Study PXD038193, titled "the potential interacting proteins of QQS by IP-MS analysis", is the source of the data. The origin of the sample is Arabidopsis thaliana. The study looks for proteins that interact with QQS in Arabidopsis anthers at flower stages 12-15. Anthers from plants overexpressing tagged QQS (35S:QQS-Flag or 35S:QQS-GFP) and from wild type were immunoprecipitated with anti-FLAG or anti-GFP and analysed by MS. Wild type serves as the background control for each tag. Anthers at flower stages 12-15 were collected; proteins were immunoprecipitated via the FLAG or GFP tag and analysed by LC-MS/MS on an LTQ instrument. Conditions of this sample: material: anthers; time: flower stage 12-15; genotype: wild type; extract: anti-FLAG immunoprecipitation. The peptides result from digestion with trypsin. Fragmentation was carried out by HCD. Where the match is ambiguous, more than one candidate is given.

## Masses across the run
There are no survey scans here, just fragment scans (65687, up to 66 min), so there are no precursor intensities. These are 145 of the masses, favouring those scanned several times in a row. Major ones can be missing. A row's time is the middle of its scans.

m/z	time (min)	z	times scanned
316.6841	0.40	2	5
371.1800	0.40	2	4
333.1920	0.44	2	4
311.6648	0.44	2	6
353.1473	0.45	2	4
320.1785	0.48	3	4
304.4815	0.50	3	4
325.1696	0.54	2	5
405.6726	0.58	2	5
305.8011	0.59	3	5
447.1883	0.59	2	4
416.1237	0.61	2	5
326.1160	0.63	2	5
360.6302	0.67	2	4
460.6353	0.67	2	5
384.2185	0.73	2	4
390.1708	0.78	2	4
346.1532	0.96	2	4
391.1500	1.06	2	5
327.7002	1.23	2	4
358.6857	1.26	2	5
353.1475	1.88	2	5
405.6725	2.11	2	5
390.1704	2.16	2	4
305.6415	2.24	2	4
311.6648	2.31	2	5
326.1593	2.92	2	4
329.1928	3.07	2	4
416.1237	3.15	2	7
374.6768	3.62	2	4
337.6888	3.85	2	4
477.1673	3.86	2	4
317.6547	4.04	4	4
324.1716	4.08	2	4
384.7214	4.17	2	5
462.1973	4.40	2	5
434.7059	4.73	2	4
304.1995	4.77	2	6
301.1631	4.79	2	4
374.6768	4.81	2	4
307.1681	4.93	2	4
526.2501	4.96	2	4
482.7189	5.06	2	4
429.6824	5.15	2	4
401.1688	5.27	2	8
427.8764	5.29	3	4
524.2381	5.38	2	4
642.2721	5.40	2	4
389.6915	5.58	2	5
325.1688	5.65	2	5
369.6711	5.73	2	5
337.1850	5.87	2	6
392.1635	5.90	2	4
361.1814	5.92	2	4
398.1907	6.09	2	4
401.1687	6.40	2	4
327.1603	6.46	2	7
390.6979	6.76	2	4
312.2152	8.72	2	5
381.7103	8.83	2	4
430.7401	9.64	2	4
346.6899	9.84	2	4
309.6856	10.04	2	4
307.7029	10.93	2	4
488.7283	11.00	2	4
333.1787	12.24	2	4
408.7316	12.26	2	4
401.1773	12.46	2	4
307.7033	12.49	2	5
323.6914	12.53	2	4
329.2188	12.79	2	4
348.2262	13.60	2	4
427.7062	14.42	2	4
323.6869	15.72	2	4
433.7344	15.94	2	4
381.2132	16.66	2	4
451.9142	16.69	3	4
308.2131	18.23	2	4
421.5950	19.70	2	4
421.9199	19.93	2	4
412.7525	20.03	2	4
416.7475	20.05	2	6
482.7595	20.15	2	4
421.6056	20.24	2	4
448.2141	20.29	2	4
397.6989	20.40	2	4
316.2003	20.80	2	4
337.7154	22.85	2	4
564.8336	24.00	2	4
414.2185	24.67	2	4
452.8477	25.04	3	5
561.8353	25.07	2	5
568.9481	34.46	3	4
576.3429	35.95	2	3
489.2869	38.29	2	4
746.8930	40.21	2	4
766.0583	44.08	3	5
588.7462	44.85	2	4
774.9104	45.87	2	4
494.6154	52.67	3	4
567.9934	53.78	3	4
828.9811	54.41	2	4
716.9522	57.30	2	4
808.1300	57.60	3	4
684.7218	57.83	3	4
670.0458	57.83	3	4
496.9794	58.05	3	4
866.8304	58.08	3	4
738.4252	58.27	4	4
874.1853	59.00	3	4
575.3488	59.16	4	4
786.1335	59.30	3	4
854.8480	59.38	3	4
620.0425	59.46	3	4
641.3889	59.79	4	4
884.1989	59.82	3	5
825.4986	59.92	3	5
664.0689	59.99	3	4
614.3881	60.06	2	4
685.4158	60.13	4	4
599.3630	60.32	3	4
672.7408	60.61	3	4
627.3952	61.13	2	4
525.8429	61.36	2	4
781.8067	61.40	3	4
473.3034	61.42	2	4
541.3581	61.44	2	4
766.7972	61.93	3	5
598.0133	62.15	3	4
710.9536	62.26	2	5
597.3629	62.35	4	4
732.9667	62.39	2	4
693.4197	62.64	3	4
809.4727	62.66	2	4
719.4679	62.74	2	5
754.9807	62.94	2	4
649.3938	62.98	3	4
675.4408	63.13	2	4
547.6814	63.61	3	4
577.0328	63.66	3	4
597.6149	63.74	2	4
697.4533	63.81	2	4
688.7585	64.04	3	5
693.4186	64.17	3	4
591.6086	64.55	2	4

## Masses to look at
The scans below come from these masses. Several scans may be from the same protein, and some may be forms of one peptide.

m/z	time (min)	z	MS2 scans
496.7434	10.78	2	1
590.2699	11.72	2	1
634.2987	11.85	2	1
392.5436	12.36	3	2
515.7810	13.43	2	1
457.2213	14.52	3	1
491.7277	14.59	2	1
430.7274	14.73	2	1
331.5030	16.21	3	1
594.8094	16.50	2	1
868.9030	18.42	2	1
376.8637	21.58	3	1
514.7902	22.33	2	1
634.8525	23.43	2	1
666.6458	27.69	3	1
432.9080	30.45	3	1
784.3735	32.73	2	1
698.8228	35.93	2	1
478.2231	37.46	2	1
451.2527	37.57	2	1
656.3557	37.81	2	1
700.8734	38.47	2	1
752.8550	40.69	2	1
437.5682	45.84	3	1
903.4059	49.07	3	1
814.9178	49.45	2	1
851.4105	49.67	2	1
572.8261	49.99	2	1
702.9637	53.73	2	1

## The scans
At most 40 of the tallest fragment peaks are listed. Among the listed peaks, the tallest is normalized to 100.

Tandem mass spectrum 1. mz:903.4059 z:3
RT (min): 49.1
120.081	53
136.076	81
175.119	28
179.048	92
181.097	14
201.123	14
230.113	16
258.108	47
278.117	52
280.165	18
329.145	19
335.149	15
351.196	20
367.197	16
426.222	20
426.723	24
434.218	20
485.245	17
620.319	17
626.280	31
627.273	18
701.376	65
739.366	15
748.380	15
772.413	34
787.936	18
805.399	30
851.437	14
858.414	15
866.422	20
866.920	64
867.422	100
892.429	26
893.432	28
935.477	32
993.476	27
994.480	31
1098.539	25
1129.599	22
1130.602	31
Possible sequences:
1. QGDTEDAQMYTDVGVYYAPGC[+57.0215]VLR: 0.90
Peak annotations: 867.422 (y15^2+ isotope), 136.076 (imm Y), 701.376 (y6), 866.920 (y15^2+), 772.413 (y7), 935.477 (y8), 175.119 (y1), 1098.539 (y9), 351.196 (y6^2+), 858.414 (y15-NH3^2+)

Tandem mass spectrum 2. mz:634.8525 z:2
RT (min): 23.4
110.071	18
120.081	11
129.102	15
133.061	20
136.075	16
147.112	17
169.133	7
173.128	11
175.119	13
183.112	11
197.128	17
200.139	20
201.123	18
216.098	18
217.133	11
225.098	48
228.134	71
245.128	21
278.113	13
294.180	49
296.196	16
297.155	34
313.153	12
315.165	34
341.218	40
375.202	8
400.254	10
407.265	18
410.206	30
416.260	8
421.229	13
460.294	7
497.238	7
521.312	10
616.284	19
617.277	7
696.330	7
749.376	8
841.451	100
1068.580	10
Possible sequences:
1. VTNLPVNDQIR: 0.99
Peak annotations: 841.451 (y7), 315.165 (b3), 297.155 (b3-H2O), 201.123 (b2), 175.119 (y1), 421.229 (y7^2+), 183.112 (b2-H2O), 173.128 (a2), 1068.580 (y9), 416.260 (y3)

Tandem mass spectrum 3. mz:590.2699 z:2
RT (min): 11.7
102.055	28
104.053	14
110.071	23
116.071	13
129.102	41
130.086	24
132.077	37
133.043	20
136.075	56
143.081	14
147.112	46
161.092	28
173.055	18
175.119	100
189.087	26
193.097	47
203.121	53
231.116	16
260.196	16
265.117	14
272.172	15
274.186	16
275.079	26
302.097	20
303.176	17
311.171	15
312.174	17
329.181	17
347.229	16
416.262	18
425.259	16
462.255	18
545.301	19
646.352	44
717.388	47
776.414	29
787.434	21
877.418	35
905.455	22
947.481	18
Possible sequences:
1. NC[+57.0215]ESQVDSLK: 0.99
Peak annotations: 147.112 (y1), 129.102 (y1-H2O), 776.414 (y7), 102.055 (imm E), 275.079 (b2), 130.086 (y1-NH3), 905.455 (y8), 133.043 (imm C(cam)), 462.255 (y4), 347.229 (y3), 260.196 (y2)

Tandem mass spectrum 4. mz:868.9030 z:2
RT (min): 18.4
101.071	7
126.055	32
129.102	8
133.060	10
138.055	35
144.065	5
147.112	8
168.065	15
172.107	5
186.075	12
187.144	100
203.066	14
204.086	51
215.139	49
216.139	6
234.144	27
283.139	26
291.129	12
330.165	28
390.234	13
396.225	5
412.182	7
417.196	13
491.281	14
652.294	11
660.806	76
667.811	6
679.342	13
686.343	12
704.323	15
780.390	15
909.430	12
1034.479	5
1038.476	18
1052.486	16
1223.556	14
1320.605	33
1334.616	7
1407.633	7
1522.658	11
Possible sequences:
1. TIDSPGQEETGMTGVSK: 0.99
Peak annotations: 187.144 (a2), 660.806 (y13^2+), 215.139 (b2), 1320.605 (y13), 330.165 (b3), 234.144 (y2), 283.139 (int PGQ), 1038.476 (y10), 704.323 (y14^2+), 780.390 (y8), 1223.556 (y12), 203.066 (int DS), 491.281 (y5), 679.342 (y7), 390.234 (y4), 417.196 (b4), 909.430 (y9), 652.294 (y13-NH3^2+), 1522.658 (y15), 129.102 (y1-H2O), 147.112 (y1), 412.182 (int PGQE), 1407.633 (y14), 101.071 (imm Q), 216.139 (b2 isotope)

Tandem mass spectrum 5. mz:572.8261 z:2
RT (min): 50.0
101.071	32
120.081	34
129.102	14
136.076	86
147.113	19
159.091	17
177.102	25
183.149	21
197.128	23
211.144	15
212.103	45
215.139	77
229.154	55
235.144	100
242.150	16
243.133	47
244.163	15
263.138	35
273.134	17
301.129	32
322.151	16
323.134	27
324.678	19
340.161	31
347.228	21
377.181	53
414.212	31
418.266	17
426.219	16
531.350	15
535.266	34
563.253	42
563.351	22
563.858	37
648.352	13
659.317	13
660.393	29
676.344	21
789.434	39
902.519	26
Possible sequences:
1. ELLEELASLK: 0.99
Peak annotations: 215.139 (a2), 243.133 (b2), 789.434 (y7), 660.393 (y6), 902.519 (y8), 347.228 (y3), 147.113 (y1), 418.266 (y4), 531.350 (y5), 129.102 (y1-H2O)

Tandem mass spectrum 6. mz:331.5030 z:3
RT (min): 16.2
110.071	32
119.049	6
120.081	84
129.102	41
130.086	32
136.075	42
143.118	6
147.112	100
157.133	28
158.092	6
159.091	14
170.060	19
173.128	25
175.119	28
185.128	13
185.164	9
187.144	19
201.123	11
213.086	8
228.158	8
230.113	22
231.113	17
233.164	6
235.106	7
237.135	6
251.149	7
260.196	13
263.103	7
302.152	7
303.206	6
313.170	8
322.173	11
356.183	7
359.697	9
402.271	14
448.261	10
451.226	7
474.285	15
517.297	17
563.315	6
Possible sequences:
1. EFIHVHPN: 0.35
2. TVDNSESIK: 0.20
3. another sequence or form: 0.45
Peak annotations under the best match: 120.081 (imm F), 110.071 (imm H), 230.113 (y2), 213.086 (y2-NH3), 302.152 (y5^2+)

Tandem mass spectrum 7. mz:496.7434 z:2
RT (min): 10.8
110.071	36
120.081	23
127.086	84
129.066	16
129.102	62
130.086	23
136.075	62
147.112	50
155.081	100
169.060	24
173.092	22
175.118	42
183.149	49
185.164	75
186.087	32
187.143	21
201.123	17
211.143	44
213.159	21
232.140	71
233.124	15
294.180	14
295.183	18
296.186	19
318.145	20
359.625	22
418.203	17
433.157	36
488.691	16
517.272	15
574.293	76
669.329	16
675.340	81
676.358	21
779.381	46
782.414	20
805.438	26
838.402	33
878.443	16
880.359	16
Possible sequences:
1. GPYTGVADGR: 0.99
Peak annotations: 155.081 (b2), 127.086 (a2), 675.340 (y7), 574.293 (y6), 232.140 (y2), 136.075 (imm Y), 175.118 (y1), 838.402 (y8), 318.145 (b3), 418.203 (y4), 517.272 (y5)

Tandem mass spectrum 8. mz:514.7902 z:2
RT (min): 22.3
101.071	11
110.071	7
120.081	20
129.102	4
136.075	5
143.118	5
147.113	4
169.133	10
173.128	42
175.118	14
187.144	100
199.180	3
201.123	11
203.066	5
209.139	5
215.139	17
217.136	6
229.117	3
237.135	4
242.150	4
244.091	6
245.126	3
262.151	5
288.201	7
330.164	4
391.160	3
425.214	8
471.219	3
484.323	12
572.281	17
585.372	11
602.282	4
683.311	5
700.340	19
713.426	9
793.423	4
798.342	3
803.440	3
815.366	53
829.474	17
Possible sequences:
1. SDLQTPLVR: 0.85
2. another sequence or form: 0.15
Peak annotations: 175.118 (y1), 484.323 (y4), 585.372 (y5), 101.071 (imm Q), 713.426 (y6), 203.066 (b2)

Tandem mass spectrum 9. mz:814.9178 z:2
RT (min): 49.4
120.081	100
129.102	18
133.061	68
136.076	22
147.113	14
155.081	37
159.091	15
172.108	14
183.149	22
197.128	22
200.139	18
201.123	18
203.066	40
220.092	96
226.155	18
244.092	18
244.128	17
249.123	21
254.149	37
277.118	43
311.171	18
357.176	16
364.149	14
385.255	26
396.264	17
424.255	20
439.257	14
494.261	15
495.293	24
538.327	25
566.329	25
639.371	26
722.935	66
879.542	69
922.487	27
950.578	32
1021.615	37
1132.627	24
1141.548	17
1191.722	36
Possible sequences:
1. SSSLLFDDTQLQFK: 0.60
2. another sequence or form: 0.40
Peak annotations: 120.081 (imm F), 129.102 (y1-H2O), 244.092 (b3-H2O), 1141.548 (y9), 357.176 (b4-H2O), 147.113 (y1)

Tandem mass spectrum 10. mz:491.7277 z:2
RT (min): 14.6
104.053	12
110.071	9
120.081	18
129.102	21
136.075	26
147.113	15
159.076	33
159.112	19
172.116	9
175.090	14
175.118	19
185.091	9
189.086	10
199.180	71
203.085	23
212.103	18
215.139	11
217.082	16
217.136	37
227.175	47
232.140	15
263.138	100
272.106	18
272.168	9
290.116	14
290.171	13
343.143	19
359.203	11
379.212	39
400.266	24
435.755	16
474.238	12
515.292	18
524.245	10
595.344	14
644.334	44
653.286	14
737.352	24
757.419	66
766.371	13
Possible sequences:
1. TDLEEYGR: 0.90
Peak annotations: 136.075 (imm Y), 175.118 (y1), 217.082 (b2), 232.140 (y2), 653.286 (y5), 766.371 (y6), 524.245 (y4), 189.086 (a2)

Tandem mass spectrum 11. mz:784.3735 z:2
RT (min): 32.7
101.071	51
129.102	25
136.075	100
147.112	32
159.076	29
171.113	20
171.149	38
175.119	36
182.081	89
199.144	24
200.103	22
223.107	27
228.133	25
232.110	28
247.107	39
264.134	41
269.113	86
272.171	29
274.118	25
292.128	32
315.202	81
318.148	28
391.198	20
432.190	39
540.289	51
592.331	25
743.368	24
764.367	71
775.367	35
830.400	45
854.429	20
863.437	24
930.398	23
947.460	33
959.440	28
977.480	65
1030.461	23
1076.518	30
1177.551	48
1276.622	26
Possible sequences:
1. QYVTEEDVNMAIR: 0.90
Peak annotations: 136.075 (imm Y), 101.071 (a1), 1177.551 (y10), 264.134 (a2), 175.119 (y1), 775.367 (precursor-H2O^2+), 947.460 (y8), 292.128 (b2), 1276.622 (y11), 274.118 (b2-H2O), 391.198 (b3)

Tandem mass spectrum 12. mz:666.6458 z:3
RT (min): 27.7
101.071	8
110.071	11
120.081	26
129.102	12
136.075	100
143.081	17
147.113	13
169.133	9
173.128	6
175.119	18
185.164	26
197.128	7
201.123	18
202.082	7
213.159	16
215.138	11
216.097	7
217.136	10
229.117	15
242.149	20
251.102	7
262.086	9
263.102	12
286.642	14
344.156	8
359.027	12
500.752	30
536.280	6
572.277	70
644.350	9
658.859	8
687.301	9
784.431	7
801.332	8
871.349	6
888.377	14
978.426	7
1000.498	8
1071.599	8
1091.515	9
Possible sequences:
1. VLSQQIDYYSNDPNADR: 0.90
Peak annotations: 136.075 (imm Y), 572.277 (y5), 185.164 (a2), 242.149 (int QI), 201.123 (int LS), 175.119 (y1), 213.159 (b2), 229.117 (int ID), 888.377 (y8), 286.642 (y5^2+), 687.301 (y6), 344.156 (y6^2+), 101.071 (imm Q), 202.082 (int SN), 251.102 (int YS), 216.097 (int SQ), 871.349 (y8-NH3), 173.128 (int LS-CO)

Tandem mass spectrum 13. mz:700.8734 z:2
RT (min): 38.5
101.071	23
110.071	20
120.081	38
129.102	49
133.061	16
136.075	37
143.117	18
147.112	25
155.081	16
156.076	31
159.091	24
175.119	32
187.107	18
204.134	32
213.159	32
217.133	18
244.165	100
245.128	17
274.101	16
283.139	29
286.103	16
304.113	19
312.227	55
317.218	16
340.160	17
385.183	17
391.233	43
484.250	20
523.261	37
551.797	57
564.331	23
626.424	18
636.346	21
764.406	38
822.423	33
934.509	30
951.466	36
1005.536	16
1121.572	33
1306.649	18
Possible sequences:
1. TGDPFEQPVIIGK: 0.85
2. another sequence or form: 0.15
Peak annotations: 129.102 (y1-H2O), 120.081 (imm F), 204.134 (y2), 147.112 (y1), 101.071 (imm Q), 564.331 (y10^2+), 187.107 (y2-NH3), 626.424 (y6), 317.218 (y3), 274.101 (b3)

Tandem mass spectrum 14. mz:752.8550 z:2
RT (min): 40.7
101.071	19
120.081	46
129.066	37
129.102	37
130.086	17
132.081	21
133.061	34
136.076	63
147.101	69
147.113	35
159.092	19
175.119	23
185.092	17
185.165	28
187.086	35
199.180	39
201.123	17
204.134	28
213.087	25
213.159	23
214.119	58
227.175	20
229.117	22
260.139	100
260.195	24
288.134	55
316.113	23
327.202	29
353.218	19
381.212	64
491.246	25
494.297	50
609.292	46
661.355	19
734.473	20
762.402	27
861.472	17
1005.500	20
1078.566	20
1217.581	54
Possible sequences:
1. TWPDGWTAVTADGK: 0.99
Peak annotations: 260.139 (a2), 288.134 (b2), 1217.581 (y12), 609.292 (y12^2+), 129.102 (y1-H2O), 147.113 (y1), 204.134 (y2), 762.402 (y8), 491.246 (y5), 1005.500 (y10), 661.355 (y7), 159.092 (imm W), 130.086 (y1-NH3)

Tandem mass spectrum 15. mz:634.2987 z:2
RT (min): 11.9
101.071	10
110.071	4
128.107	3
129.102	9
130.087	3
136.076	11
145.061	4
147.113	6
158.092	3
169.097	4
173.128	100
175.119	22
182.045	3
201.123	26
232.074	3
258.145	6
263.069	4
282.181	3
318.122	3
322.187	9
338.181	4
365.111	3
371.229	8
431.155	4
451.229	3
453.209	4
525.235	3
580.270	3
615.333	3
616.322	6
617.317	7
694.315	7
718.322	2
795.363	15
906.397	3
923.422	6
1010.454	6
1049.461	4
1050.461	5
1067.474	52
Possible sequences:
1. TVGSQTNEEFR: 0.99
Peak annotations: 173.128 (a2), 1067.474 (y9), 201.123 (b2), 175.119 (y1), 795.363 (y6), 101.071 (imm Q), 322.187 (y2), 694.315 (y5), 258.145 (b3), 923.422 (y7), 1010.454 (y8), 1050.461 (y9-H2O isotope), 145.061 (int GS), 1049.461 (y9-H2O), 453.209 (y7-H2O^2+), 451.229 (y3), 580.270 (y4), 158.092 (y1-NH3), 525.235 (y9-H2O^2+), 906.397 (y7-NH3)

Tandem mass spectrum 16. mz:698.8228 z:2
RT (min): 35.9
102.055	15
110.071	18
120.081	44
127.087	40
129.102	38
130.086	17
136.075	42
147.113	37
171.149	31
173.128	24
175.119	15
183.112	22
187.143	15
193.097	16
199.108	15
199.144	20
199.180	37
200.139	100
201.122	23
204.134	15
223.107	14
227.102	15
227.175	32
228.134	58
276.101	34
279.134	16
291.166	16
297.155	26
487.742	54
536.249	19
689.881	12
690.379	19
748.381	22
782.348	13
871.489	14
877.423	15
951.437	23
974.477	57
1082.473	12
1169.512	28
Possible sequences:
1. NLSMGMNLGNMSK: 0.90
Peak annotations: 200.139 (a2), 228.134 (b2), 129.102 (y1-H2O), 147.113 (y1), 276.101 (int SMG), 1169.512 (y11), 297.155 (b3-H2O), 951.437 (y9), 536.249 (y5), 130.086 (y1-NH3), 1082.473 (y10)

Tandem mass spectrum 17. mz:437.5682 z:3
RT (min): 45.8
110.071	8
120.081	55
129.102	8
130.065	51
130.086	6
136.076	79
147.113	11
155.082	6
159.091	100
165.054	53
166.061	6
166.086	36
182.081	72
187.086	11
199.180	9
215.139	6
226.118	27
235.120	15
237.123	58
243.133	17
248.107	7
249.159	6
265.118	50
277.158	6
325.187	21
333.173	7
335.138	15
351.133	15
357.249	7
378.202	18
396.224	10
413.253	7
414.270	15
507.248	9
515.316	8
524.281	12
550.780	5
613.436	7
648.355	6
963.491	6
Possible sequences:
1. LPHFDWTGPLK: 0.99
Peak annotations: 159.091 (imm W), 120.081 (imm F), 414.270 (y4), 147.113 (y1), 110.071 (imm H), 515.316 (y5), 129.102 (y1-H2O), 357.249 (y3), 130.086 (y1-NH3), 249.159 (y5-H2O^2+), 963.491 (y8), 550.780 (y9^2+)

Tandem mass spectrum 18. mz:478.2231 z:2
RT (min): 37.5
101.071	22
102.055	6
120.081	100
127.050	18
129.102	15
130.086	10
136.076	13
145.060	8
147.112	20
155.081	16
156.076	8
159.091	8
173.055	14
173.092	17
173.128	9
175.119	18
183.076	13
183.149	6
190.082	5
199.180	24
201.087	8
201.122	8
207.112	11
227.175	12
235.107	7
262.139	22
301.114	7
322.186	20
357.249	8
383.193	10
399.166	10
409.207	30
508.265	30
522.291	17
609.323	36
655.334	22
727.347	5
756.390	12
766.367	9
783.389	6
Possible sequences:
1. GDQFWFR: 0.99
Peak annotations: 120.081 (imm F), 508.265 (y3), 655.334 (y4), 101.071 (imm Q), 322.186 (y2), 175.119 (y1), 173.055 (b2), 766.367 (y5-NH3), 159.091 (imm W), 145.060 (a2), 301.114 (b3), 783.389 (y5)

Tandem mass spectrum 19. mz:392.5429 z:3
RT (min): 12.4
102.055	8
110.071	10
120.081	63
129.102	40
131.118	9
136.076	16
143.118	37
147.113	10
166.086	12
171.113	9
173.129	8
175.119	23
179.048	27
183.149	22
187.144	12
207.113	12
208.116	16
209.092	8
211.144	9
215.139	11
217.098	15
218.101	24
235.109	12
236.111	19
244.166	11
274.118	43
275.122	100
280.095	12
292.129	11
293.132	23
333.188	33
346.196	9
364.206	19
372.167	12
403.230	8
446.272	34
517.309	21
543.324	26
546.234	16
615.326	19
Possible sequences:
1. KEQC[+57.0215]LALGTR: 0.99
Peak annotations: 446.272 (y4), 333.188 (y3), 175.119 (y1), 517.309 (y5), 546.234 (b4), 102.055 (imm E)

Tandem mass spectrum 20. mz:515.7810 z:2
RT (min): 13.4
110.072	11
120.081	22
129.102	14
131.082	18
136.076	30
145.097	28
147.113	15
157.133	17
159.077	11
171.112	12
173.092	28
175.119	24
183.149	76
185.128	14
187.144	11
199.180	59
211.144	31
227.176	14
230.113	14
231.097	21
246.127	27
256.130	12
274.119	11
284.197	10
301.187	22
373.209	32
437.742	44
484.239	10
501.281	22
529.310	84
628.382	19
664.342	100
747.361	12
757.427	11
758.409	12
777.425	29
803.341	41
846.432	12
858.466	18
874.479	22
Possible sequences:
1. AIVAEGDTVR: 0.90
Peak annotations: 175.119 (y1), 157.133 (a2), 185.128 (b2), 747.361 (y7), 846.432 (y8), 284.197 (b3)

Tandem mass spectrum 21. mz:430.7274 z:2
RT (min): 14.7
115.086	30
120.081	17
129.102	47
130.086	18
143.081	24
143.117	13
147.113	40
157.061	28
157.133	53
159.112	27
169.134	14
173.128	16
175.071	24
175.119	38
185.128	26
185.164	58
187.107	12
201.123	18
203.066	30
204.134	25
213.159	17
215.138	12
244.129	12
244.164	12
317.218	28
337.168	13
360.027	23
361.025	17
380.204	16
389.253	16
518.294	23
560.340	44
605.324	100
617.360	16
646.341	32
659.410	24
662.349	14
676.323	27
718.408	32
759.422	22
Possible sequences:
1. NELESIR: 0.55
2. DQVSANVK: 0.20
3. another sequence or form: 0.25
Peak annotations under the best match: 175.119 (y1), 617.360 (y5), 244.129 (y4-NH3^2+)
Likely interfering peptide: AALSETLR, charge 2, m/z 430.74; its peaks: 143.081 (b2), 389.253 (y3), 518.294 (y4), 605.324 (y5), 718.408 (y6)

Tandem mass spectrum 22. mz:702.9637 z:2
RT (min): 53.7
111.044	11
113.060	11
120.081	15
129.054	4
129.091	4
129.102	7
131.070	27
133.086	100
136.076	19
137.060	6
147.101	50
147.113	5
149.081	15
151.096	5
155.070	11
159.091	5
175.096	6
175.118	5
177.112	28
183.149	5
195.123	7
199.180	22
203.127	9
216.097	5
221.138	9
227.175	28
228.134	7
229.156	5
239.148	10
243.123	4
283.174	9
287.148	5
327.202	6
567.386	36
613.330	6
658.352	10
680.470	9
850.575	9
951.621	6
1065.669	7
Possible sequences:
1. LLINTGILPPLIK: 0.99
Peak annotations: 567.386 (y5), 227.175 (b2), 199.180 (a2), 680.470 (y6), 850.575 (y8), 1065.669 (y10), 129.102 (y1-H2O), 951.621 (y9), 147.113 (y1)

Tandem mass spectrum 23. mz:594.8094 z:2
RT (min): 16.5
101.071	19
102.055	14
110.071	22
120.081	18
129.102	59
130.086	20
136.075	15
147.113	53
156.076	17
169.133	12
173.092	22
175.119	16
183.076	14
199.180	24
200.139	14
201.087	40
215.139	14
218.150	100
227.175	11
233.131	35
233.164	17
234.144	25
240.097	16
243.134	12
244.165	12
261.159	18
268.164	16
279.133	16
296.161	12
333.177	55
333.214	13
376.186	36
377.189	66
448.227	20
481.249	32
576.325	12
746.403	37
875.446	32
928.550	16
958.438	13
Possible sequences:
1. EAIEGNEIVSK: 0.99
Peak annotations: 129.102 (y1-H2O), 147.113 (y1), 201.087 (b2), 746.403 (y7), 875.446 (y8), 234.144 (y2), 173.092 (a2), 130.086 (y1-NH3), 102.055 (a1), 183.076 (b2-H2O), 333.214 (y3), 296.161 (b3-H2O)

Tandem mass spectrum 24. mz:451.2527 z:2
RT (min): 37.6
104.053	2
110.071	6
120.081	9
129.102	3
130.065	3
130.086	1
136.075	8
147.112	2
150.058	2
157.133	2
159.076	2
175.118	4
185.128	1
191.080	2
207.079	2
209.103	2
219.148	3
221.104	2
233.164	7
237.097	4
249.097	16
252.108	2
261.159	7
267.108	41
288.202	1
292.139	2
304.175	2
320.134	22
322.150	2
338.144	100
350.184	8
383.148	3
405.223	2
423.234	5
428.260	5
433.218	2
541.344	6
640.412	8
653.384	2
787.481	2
Possible sequences:
1. KPWIAVGM: 0.30
2. another sequence or form: 0.70
Peak annotations: 150.058 (y1), 207.079 (y2), 104.053 (imm M)

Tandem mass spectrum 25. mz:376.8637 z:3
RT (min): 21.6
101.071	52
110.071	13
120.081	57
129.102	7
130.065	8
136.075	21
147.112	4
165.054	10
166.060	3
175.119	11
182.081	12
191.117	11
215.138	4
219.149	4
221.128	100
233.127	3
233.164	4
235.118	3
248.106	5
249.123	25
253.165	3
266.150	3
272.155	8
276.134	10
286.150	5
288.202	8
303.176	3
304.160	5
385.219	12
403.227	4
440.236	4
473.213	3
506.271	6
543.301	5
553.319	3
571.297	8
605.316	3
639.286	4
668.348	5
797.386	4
Possible sequences:
1. AFLEDIHQR: 0.95
Peak annotations: 120.081 (imm F), 101.071 (imm Q), 110.071 (imm H), 175.119 (y1), 191.117 (a2), 668.348 (y5), 304.160 (y7^3+), 286.150 (y2-NH3), 440.236 (y3), 797.386 (y6), 553.319 (y4), 303.176 (y2)

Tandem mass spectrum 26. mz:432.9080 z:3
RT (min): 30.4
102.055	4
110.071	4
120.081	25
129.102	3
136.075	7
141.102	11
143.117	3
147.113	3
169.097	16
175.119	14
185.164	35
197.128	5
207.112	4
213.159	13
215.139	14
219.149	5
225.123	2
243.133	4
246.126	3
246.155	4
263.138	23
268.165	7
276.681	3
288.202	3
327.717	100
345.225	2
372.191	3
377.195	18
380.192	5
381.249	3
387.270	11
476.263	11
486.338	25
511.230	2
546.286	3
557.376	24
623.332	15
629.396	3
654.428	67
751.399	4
Possible sequences:
1. C[+57.0215]LIEHSIVGIR: 0.45
2. another sequence or form: 0.55
Peak annotations: 557.376 (y5), 175.119 (y1), 102.055 (imm E), 110.071 (imm H), 288.202 (y2), 246.126 (a2), 345.225 (y3)

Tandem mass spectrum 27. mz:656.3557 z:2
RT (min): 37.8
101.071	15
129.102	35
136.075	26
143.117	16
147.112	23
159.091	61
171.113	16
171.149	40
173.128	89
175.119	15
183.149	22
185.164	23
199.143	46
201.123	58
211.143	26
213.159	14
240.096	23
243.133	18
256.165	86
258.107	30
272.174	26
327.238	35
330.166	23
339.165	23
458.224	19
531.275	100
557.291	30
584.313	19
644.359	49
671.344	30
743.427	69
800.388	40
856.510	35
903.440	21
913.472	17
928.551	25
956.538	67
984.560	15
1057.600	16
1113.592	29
Possible sequences:
1. LVWLESPTNPR: 0.99
Peak annotations: 159.091 (imm W), 800.388 (y7), 671.344 (y6), 272.174 (y2), 185.164 (a2), 584.313 (y5), 913.472 (y8), 175.119 (y1), 213.159 (b2)

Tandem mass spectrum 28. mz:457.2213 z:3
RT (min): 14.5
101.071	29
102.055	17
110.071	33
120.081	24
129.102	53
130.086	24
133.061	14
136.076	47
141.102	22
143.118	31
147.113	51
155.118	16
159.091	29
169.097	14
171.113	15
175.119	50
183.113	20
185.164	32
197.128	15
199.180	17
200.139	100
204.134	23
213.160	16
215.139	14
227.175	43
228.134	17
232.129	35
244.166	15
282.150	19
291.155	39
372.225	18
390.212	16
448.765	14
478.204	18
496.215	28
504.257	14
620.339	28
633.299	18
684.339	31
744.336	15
Possible sequences:
1. AAHESIQENWGK: 0.99
Peak annotations: 129.102 (y1-H2O), 147.113 (y1), 110.071 (imm H), 159.091 (imm W), 101.071 (imm Q), 496.215 (b5), 130.086 (y1-NH3), 204.134 (y2), 633.299 (y5), 478.204 (b5-H2O), 102.055 (imm E), 390.212 (y3), 744.336 (y6-NH3), 504.257 (y4)

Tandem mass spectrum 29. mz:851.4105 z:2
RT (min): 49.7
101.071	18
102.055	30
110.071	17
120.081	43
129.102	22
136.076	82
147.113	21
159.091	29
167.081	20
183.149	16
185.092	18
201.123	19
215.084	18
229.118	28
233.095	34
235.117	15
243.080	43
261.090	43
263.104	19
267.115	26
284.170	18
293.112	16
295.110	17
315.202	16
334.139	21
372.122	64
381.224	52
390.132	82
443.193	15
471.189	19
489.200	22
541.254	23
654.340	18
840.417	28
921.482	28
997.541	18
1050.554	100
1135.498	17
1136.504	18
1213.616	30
Possible sequences:
1. EMEVYPIWLC[+57.0215]PHK: 0.99
Peak annotations: 1050.554 (y8), 136.076 (imm Y), 390.132 (b3), 372.122 (b3-H2O), 381.224 (y3), 261.090 (b2), 243.080 (b2-H2O), 233.095 (a2), 102.055 (a1), 1213.616 (y9), 159.091 (imm W), 229.118 (int EV), 840.417 (y6), 541.254 (y4), 129.102 (y1-H2O), 489.200 (b4), 147.113 (y1), 201.123 (int EV-CO), 471.189 (b4-H2O), 654.340 (y5), 284.170 (y2), 110.071 (imm H), 235.117 (int PH)

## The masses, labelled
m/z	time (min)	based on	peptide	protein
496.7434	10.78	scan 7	GPYTGVADGR	Replication factor C subunit 1 (A0A7G2FCM3)
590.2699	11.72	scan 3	NC[+57.0215]ESQVDSLK	At1g65010
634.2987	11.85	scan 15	TVGSQTNEEFR	HXXXD-type acyl-transferase family protein (A0A5S9YI09)
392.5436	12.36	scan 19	KEQC[+57.0215]LALGTR	psaD1 (or a close relative)
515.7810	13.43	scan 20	AIVAEGDTVR	PUB43 (or a close relative)
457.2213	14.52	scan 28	AAHESIQENWGK	FAD6
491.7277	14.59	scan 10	TDLEEYGR	At1g65010
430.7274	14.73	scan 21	NELESIR (uncertain)	At1g65010, if the peptide is right
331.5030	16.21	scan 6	EFIHVHPN (only a guess)	MCM2, if the peptide is right
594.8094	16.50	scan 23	EAIEGNEIVSK	At1g65010
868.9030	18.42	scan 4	TIDSPGQEETGMTGVSK	PURA1
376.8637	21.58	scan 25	AFLEDIHQR	VAMP711
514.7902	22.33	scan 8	SDLQTPLVR	DIM
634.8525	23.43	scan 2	VTNLPVNDQIR	MCM2
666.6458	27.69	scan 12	VLSQQIDYYSNDPNADR	VAMP711
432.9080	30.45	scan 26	C[+57.0215]LIEHSIVGIR (only a guess)	ADG2, if the peptide is right
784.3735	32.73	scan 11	QYVTEEDVNMAIR	MCM2
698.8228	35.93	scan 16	NLSMGMNLGNMSK	PCNA (or a close relative)
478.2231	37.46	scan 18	GDQFWFR	DIM
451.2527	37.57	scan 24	KPWIAVGM (only a guess)	DIM, if the peptide is right
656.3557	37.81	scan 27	LVWLESPTNPR	At3g57050
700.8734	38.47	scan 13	TGDPFEQPVIIGK	rpoB
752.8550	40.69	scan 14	TWPDGWTAVTADGK	MAP1A
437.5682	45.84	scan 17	LPHFDWTGPLK	MAP1A
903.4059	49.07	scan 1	QGDTEDAQMYTDVGVYYAPGC[+57.0215]VLR	DIM
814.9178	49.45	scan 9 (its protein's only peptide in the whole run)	SSSLLFDDTQLQFK (uncertain)	IVD, if the peptide is right (rests on one peptide)
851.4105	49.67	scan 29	EMEVYPIWLC[+57.0215]PHK	DIM
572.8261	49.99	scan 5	ELLEELASLK	hypothetical protein (A0A7G2E8T0)
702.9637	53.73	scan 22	LLINTGILPPLIK	PUB43

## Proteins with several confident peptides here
- Scans 1, 8, 18 and 29: 4 peptides of Delta(24)-sterol reductase (DIM, Q39085). These scans cover residues 2-10, 354-360, 412-424 and 446-469 of its 561 residues. Scan 24 may belong here too.
- Scans 2 and 11: 2 peptides of DNA replication licensing factor MCM2 (MCM2, Q9LPD9). These scans cover residues 311-321 and 809-821 of its 936 residues. Scan 6 may belong here too.
- Scans 3, 10 and 23: 3 peptides of Putative WEB family protein At1g65010, chloroplastic (At1g65010, F4I8B9). These scans cover residues 249-259, 377-384 and 486-495 of its 1345 residues. Scan 21 may belong here too.
- Scans 12 and 25: 2 peptides of Vesicle-associated membrane protein 711 (VAMP711, O49377). These scans cover residues 78-86 and 110-126 of its 219 residues.
- Scans 14 and 17: 2 peptides of Methionine aminopeptidase 1A (MAP1A, Q9SLN5). These scans cover residues 92-102 and 350-363 of its 398 residues.
- Scans 20 and 22: 2 peptides of U-box domain-containing protein 43 (PUB43, Q9SFX2). These scans cover residues 182-191 and 349-361 of its 811 residues. 1 of the peptides could also come from a close relative.